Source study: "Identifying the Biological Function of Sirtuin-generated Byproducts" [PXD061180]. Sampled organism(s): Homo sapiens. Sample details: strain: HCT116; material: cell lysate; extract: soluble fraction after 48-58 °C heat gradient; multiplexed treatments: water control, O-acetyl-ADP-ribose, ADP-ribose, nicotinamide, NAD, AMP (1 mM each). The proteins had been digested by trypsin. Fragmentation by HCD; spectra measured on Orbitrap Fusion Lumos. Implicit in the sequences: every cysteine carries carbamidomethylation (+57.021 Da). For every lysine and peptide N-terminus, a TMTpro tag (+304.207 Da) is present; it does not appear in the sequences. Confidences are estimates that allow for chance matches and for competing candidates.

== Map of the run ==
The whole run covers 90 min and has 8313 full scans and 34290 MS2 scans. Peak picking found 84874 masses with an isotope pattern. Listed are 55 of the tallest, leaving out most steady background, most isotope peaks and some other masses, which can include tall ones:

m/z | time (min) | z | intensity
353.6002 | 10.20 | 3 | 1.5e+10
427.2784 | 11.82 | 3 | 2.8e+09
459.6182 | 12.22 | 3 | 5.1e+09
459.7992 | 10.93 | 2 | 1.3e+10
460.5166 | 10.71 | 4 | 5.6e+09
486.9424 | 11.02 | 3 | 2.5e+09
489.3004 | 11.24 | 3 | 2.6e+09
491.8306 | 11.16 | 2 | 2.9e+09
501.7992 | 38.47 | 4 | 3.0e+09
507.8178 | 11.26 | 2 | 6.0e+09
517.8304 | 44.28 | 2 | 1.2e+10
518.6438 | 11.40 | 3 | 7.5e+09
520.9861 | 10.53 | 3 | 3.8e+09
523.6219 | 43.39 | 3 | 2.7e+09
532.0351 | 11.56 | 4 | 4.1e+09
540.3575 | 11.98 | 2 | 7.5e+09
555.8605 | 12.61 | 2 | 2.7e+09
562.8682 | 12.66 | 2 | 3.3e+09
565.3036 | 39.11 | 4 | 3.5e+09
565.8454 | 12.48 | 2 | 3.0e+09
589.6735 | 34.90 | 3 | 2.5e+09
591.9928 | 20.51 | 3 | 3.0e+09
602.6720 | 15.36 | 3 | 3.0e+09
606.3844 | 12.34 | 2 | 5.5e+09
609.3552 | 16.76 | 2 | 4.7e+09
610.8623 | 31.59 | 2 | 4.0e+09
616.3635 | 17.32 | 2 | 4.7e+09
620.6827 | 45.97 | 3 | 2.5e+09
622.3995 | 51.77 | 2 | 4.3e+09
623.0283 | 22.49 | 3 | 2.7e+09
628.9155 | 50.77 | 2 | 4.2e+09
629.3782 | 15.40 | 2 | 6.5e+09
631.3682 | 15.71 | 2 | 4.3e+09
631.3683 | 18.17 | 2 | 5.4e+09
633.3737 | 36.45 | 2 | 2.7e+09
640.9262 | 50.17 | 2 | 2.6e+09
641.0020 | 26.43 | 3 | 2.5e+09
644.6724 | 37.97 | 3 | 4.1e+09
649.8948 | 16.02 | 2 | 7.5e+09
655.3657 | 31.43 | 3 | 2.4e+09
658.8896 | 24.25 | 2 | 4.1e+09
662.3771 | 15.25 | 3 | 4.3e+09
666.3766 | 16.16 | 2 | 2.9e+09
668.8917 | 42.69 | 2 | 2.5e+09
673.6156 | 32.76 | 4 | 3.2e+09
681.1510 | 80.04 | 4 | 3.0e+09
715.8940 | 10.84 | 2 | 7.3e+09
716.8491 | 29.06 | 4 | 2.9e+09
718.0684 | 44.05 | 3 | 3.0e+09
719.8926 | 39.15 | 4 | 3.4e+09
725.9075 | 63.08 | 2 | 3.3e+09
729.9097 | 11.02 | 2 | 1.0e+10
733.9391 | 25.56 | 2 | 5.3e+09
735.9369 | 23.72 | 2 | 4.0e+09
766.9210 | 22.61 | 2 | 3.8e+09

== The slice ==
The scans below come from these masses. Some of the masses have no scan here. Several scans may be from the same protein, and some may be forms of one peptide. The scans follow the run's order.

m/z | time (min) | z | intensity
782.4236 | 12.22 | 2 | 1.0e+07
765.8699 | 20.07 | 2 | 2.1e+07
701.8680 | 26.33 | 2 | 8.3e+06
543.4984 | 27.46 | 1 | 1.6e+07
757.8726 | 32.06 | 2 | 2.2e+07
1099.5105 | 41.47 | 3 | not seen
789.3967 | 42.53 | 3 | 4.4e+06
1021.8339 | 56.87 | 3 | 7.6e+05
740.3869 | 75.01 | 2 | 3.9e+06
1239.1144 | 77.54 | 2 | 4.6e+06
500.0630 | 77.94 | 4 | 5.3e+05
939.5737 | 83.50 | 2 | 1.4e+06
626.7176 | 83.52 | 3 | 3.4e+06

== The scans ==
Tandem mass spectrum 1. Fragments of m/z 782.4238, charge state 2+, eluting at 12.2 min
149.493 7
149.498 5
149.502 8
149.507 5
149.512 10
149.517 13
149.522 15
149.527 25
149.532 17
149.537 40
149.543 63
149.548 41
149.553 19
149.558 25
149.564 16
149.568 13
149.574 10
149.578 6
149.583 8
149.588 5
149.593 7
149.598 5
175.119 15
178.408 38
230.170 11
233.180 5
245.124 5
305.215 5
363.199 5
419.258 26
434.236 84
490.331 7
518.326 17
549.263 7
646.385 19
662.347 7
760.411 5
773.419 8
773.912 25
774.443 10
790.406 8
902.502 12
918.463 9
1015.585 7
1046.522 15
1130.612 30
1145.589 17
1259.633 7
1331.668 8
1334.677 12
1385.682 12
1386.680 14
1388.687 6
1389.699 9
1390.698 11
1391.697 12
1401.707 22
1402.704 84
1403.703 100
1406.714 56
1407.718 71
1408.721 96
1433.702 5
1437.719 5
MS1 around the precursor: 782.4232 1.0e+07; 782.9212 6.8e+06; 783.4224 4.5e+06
Peptide call: NVQQQLDATSR
Posterior probability: 0.99
Protein: TIMELESS-interacting protein (TIPIN, Q9BVW5)
Labelled peaks: y4 = 434.236, b7 = 1130.612, b1 = 419.258, p-NH3++ = 773.912, b3 = 646.385, y10 = 1145.589, b2 = 518.326, y9 = 1046.522, y1 = 175.119, b5 = 902.502, b4 = 774.443, y8 = 918.463, p-H2O++ = 773.419, y7 = 790.406, y6 = 662.347, a2 = 490.331, b6 = 1015.585, y5 = 549.263, tag ion = 305.215, y3 = 363.199, y2-NH3 = 245.124

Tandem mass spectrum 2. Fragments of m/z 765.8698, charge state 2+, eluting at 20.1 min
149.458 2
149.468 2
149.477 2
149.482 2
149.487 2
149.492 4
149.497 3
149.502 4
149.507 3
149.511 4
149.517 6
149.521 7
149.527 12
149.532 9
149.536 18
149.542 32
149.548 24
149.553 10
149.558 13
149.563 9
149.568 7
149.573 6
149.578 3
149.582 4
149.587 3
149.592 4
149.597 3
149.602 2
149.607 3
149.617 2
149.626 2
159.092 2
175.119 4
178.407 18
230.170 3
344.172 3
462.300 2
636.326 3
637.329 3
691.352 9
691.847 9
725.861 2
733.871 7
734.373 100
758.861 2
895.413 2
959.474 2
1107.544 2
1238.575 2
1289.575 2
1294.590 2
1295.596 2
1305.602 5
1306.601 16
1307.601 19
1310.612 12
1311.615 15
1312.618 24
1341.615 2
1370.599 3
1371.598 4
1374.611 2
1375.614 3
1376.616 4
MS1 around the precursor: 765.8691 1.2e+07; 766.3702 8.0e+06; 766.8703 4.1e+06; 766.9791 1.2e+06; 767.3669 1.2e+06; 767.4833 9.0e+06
Peptide call: GQM[Oxidation]EEQFWR
Posterior probability: 0.90
Protein: WD repeat and HMG-box DNA-binding protein 1 (WDHD1, O75717)
Labelled peaks: p-CH4SO++ = 733.871, y1 = 175.119, b3 = 637.329, y2-NH3 = 344.172, y4 = 636.326, b6-CH4SO = 959.474, b5 = 895.413, a2 = 462.300, immonium W = 159.092

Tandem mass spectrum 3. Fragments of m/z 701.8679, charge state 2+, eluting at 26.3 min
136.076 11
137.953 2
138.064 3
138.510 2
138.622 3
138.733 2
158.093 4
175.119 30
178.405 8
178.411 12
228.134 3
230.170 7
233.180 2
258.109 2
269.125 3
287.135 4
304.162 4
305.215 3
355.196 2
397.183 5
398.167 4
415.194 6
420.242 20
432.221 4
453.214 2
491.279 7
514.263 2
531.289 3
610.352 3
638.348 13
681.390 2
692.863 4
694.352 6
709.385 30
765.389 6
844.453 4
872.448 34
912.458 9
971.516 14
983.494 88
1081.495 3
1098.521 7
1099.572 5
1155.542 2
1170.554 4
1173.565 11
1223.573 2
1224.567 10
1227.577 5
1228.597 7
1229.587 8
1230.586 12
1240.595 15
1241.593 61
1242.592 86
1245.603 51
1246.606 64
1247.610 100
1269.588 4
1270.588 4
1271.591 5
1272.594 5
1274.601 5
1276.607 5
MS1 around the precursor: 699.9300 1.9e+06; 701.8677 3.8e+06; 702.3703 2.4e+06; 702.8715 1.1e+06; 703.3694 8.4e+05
Peptide call: DAFAYVQER
Posterior probability: 0.99
Protein: Serine/threonine/tyrosine-interacting protein (STYX, Q8WUJ0)
Labelled peaks: y8 = 983.494, b5 = 872.448, b4 = 709.385, y1 = 175.119, b1 = 420.242, b6 = 971.516, b3 = 638.348, immonium Y = 136.076, y7 = 912.458, b2 = 491.279, y6 = 765.389, y3-NH3 = 415.194, y5 = 694.352, b7 = 1099.572, y3 = 432.221, a5 = 844.453, y2 = 304.162, p-H2O++ = 692.863, y2-NH3 = 287.135, y1-NH3 = 158.093, y4 = 531.289, a3 = 610.352, tag ion = 305.215, internal-AFAY = 453.214, y4-NH3 = 514.263, a4 = 681.390

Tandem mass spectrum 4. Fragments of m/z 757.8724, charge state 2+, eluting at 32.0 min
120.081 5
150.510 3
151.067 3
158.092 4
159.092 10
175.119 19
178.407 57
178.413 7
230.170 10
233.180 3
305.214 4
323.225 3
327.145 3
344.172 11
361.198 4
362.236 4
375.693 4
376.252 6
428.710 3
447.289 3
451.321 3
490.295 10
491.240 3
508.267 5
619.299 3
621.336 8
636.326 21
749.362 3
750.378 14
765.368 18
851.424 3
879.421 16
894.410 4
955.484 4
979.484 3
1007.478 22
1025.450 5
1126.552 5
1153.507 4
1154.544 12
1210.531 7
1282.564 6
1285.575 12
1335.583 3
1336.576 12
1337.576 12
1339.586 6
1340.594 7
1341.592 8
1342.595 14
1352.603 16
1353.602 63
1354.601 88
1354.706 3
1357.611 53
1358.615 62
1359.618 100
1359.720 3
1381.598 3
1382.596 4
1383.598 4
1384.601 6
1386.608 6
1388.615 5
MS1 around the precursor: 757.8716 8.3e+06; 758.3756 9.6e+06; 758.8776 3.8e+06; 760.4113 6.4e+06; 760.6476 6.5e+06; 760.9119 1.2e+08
Compared with scan 2, this peptide measures about 15.99 Da lighter. Shared peaks include scan 2's y1 and y4. Moved by the same mass: that scan's b3 to 621.336, b5 to 879.421.
Peptide call: GQMEEQFWR
Posterior probability: 0.99
Protein: WD repeat and HMG-box DNA-binding protein 1 (WDHD1, O75717)
Labelled peaks: b6 = 1007.478, y4 = 636.326, y1 = 175.119, y5 = 765.368, b5 = 879.421, b4 = 750.378, b7 = 1154.544, y2-NH3 = 344.172, immonium W = 159.092, b2 = 490.295, b3 = 621.336, y7 = 1025.450, y3 = 508.267, immonium F = 120.081, a7 = 1126.552, y2 = 361.198, tag ion = 305.214, y1-NH3 = 158.092, b1 = 362.236, y6 = 894.410, y8 = 1153.507, y3-NH3 = 491.240, p-NH3++ = 749.362, a6 = 979.484, a5 = 851.424, y4-NH3 = 619.299

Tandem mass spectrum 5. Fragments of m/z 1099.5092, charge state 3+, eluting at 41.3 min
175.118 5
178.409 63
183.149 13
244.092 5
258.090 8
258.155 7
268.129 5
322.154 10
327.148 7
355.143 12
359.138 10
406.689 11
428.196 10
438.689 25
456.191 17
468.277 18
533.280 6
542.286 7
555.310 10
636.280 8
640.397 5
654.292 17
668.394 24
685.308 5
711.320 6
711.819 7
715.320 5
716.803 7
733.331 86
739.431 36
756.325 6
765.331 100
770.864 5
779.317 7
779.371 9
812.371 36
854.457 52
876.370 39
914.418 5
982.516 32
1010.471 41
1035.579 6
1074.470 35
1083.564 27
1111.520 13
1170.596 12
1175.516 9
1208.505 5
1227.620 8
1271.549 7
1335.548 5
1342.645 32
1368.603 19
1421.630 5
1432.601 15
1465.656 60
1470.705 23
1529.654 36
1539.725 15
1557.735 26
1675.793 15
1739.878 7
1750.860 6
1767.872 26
Peptide call: YSLADQTSGDQSPLPPCTPTPPCAEM[Oxidation]R
Posterior probability: 0.99
Protein: Tyrosine-protein phosphatase non-receptor type 11 (PTPN11, Q06124)
Labelled peaks: y13++ = 765.331, y13-CH4SO++ = 733.331, y13-CH4SO = 1465.656, b5 = 854.457, y9-CH4SO = 1010.471, y7 = 876.370, b4 = 739.431, y7-CH4SO = 812.371, y13 = 1529.654, y9 = 1074.470, b10 = 1342.645, b6 = 982.516, b7 = 1083.564, b14 = 1767.872, b12 = 1557.735, y7++ = 438.689, b3 = 668.394, b11 = 1470.705, y12-CH4SO = 1368.603, b1 = 468.277, internal-PPCTPT = 654.292, internal-PPCT = 456.191, b12-H2O = 1539.725, y12 = 1432.601, y15-CH4SO = 1675.793, y10-CH4SO = 1111.520, internal-PPC = 355.143, b8 = 1170.596, y7-CH4SO++ = 406.689, internal-PCT = 359.138, b2 = 555.310, y2 = 322.154, y10 = 1175.516, internal-PC = 258.090, b9 = 1227.620, y12++ = 716.803, a14 = 1739.878, y11-CH4SO = 1271.549, y2-CH4SO = 258.155, y6 = 779.317, y13-H2O++ = 756.325, y6-CH4SO = 715.320, internal-DQ = 244.092, y1 = 175.118, y11 = 1335.548, a3 = 640.397

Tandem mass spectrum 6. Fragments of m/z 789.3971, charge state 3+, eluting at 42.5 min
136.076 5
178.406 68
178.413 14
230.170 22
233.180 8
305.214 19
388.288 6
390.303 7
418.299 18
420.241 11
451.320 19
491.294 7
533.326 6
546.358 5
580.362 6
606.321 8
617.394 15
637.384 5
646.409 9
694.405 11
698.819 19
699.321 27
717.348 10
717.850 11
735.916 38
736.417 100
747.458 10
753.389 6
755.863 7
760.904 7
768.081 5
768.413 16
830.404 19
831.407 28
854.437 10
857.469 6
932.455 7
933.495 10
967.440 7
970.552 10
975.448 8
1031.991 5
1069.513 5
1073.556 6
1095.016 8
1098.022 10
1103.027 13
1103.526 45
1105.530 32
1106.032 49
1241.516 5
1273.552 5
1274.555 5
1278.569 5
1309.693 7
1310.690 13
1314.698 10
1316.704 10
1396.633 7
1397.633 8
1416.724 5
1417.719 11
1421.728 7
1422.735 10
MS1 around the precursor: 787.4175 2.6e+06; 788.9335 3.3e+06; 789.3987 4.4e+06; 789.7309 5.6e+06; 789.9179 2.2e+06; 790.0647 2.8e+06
Peptide call: not identified

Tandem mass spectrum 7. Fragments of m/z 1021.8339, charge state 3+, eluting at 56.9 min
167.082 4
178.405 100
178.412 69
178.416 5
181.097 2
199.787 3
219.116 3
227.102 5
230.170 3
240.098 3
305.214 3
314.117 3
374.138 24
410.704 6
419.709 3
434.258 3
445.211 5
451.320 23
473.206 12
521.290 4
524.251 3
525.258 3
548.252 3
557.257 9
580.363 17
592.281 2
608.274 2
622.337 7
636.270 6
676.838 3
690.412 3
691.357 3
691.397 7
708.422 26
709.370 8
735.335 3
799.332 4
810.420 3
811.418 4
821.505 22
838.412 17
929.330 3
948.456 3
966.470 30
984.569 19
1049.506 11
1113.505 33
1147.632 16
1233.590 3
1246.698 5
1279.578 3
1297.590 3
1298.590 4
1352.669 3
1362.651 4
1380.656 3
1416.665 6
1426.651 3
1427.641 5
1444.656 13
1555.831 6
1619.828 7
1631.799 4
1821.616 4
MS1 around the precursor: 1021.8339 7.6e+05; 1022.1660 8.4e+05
Peptide call: ESTSEQM[Oxidation]PSFPEM[Oxidation]VYYIQEK
Posterior probability: 0.99
Protein: Proteasome adapter and scaffold protein ECM29 (ECPAS, Q5VYK3)
Labelled peaks: b7 = 1113.505, b6 = 966.470, y3 = 708.422, internal-PEM[Oxidation] = 374.138, y1 = 451.320, y4 = 821.505, y5 = 984.569, b5 = 838.412, y2 = 580.363, y6 = 1147.632, b10 = 1444.656, internal-PEM[Oxidation]V = 473.206, y14++ = 1049.506, b4 = 709.370, b3 = 622.337, y10 = 1619.828, y3-NH3 = 691.397, a10 = 1416.665, y10-CH4SO = 1555.831, internal-PEM[Oxidation]VY = 636.270, internal-PE = 227.102, y7 = 1246.698, b10-NH3 = 1427.641, internal-PEM[Oxidation]VYY = 799.332, b9 isotope = 1298.590, b2 = 521.290, b10-H2O = 1426.651, b9 = 1297.590, y3-H2O = 690.412, b1 = 434.258, b9-H2O = 1279.578, b9-CH4SO = 1233.590, b6-H2O = 948.456, b10-CH4SO = 1380.656, y10++ = 810.420, tag ion = 305.214, b4-H2O = 691.357

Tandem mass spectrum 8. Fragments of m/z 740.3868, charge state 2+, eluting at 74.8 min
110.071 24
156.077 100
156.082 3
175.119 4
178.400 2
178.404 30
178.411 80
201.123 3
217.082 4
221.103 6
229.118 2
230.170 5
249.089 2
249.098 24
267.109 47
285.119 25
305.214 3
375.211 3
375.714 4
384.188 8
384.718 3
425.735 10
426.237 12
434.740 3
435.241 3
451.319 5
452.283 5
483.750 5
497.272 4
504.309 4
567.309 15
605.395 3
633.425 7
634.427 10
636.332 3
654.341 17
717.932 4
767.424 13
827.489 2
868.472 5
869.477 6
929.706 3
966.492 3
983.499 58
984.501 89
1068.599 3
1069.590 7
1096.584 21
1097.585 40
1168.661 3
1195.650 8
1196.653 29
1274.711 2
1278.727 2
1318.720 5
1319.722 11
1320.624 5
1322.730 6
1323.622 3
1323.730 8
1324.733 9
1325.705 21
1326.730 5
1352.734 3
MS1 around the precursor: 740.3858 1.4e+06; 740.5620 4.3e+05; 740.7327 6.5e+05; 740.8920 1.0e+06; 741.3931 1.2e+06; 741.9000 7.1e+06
Peptide call: FDSLTDLVEH
Posterior probability: 0.99
Protein: Tyrosine-protein phosphatase non-receptor type 11 (PTPN11, Q06124) (or a close relative)
Labelled peaks: y1 = 156.077, b6 = 983.499, y2-H2O = 267.109, y2 = 285.119, immonium H = 110.071, b7 = 1096.584, b3 = 654.341, b2 = 567.309, b4 = 767.424, y3 = 384.188, b8 = 1195.650, b5 = 868.472, b1 = 452.283, y4 = 497.272, internal-TD = 217.082, tag ion = 305.214, b3-H2O = 636.332, internal-SL = 201.123, internal-DL = 229.118

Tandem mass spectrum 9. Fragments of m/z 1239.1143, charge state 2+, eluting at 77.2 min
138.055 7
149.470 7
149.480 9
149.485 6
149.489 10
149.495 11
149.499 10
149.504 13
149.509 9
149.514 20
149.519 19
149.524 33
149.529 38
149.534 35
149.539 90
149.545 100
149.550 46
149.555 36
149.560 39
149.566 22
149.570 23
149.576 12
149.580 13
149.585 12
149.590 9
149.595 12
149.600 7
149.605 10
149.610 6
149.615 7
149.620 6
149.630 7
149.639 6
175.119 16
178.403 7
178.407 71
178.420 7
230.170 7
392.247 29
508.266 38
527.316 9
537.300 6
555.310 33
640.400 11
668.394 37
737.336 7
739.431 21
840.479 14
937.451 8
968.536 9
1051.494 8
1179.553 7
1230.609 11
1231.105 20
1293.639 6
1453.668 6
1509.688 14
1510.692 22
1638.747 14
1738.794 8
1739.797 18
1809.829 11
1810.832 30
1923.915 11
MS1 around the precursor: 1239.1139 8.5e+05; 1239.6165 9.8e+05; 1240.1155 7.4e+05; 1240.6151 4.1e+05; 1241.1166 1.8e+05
Peptide call: SYIATQGCLQNTVNDFWR
Posterior probability: 0.99
Protein: Tyrosine-protein phosphatase non-receptor type 11 (PTPN11, Q06124)
Labelled peaks: y3 = 508.266, b3 = 668.394, b2 = 555.310, b1 = 392.247, y12 isotope = 1510.692, b4 = 739.431, p-NH3++ isotope = 1231.105, y1 = 175.119, y12 = 1509.688, b5 = 840.479, y15 = 1809.829, a3 = 640.400, p-NH3++ = 1230.609, a2 = 527.316, b6 = 968.536, y14 = 1738.794, y7 = 937.451, y8 = 1051.494, y5 = 737.336, y9 = 1179.553, b2-H2O = 537.300

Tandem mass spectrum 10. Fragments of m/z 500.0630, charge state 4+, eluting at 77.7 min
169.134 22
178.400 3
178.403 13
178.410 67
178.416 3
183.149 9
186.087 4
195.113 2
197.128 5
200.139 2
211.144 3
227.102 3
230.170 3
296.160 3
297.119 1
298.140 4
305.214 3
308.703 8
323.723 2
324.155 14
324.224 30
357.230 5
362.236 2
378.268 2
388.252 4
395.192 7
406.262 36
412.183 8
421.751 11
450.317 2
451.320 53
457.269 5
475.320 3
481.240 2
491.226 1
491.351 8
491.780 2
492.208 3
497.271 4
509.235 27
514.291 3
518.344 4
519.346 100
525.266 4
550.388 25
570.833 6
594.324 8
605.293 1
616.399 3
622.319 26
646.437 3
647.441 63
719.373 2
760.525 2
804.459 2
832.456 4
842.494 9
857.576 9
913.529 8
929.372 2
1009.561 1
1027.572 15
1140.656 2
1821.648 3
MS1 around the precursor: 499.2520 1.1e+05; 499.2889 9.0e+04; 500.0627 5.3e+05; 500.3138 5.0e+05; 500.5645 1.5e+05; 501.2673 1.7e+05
Peptide call: TIPPEANIPIPVK
Posterior probability: 0.99
Protein: Peptidyl-glycine alpha-amidating monooxygenase (PAM, P19021)
Labelled peaks: b2 = 519.346, y3 = 647.441, y1 = 451.320, b1 = 406.262, y3++ = 324.224, internal-PPEAN = 509.235, internal-PPEANI = 622.319, y2 = 550.388, internal-PV-CO = 169.134, b7 = 1027.572, internal-PPE = 324.155, internal-IP-CO = 183.149, y5 = 857.576, b5 = 842.494, b6 = 913.529, a2 = 491.351, internal-PEAN = 412.183, internal-PPEA = 395.192, internal-PV = 197.128, internal-PEANI = 525.266, internal-AN = 186.087, internal-PEA = 298.140, internal-IP = 211.144, internal-PE = 227.102, tag ion = 305.214, b3 = 616.399, b8 = 1140.656, a1 = 378.268, internal-PP = 195.113, y4 = 760.525, b7-H2O = 1009.561

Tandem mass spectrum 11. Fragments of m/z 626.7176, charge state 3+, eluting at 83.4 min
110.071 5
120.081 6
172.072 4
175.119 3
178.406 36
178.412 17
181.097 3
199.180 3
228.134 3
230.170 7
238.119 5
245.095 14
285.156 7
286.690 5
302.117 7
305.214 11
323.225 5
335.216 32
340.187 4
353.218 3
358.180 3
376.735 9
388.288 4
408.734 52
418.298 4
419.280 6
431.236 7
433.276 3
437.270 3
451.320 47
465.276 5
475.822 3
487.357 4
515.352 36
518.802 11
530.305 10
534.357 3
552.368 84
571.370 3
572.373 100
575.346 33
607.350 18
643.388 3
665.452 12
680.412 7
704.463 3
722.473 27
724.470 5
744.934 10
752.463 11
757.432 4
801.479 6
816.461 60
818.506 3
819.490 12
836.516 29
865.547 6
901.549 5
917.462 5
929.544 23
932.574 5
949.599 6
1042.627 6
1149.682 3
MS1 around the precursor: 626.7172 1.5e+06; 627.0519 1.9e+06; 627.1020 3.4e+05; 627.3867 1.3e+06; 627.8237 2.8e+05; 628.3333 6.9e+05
Peptide call: PLGPM[Oxidation]LLNGLTK
Posterior probability: 0.99
Protein: Proteasome adapter and scaffold protein ECM29 (ECPAS, Q5VYK3)
Labelled peaks: b3 = 572.373, y2 = 552.368, b5 = 816.461, y1 = 451.320, b2 = 515.352, y5 = 836.516, y4 = 722.473, b6 = 929.544, internal-PM[Oxidation] = 245.095, y3 = 665.452, y5-NH3 = 819.490, b5-CH4SO = 752.463, tag ion = 305.214, internal-LNG = 285.156, internal-GPM[Oxidation] = 302.117, b6-CH4SO = 865.547, y6 = 949.599, b7 = 1042.627, a6 = 901.549, y6-NH3 = 932.574, a2 = 487.357, internal-NG = 172.072, y2-H2O = 534.357, y4-H2O = 704.463, internal-PM[Oxidation]L = 358.180, y5-H2O = 818.506, internal-LN = 228.134

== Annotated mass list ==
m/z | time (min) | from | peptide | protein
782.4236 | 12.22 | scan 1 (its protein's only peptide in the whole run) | NVQQQLDATSR | TIPIN (rests on one peptide)
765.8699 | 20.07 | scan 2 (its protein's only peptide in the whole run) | GQM[Oxidation]EEQFWR | WDHD1 (rests on one peptide)
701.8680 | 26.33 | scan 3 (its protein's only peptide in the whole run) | DAFAYVQER | STYX (rests on one peptide)
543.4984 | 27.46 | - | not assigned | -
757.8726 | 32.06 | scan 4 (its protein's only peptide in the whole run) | GQMEEQFWR | WDHD1 (rests on one peptide)
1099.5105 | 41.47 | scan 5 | YSLADQTSGDQSPLPPCTPTPPCAEM[Oxidation]R | PTPN11
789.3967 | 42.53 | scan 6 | not assigned | -
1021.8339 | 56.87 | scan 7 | ESTSEQM[Oxidation]PSFPEM[Oxidation]VYYIQEK | ECPAS
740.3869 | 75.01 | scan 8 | FDSLTDLVEH | PTPN11 (or a close relative)
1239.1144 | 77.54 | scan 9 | SYIATQGCLQNTVNDFWR | PTPN11
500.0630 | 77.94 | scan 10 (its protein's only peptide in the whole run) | TIPPEANIPIPVK | PAM (rests on one peptide)
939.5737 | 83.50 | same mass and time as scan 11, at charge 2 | PLGPM[Oxidation]LLNGLTK | ECPAS
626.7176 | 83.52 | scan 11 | PLGPM[Oxidation]LLNGLTK | ECPAS

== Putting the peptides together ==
- Scans 5, 8 and 9: 3 peptides of Tyrosine-protein phosphatase non-receptor type 11 (PTPN11, Q06124). These scans cover residues 187-196, 326-343 and 547-573 of its 593 residues. 1 of the peptides could also come from a close relative.
- Scans 7 and 11: 2 peptides of Proteasome adapter and scaffold protein ECM29 (ECPAS, Q5VYK3). These scans cover residues 393-404 and 548-567 of its 1845 residues.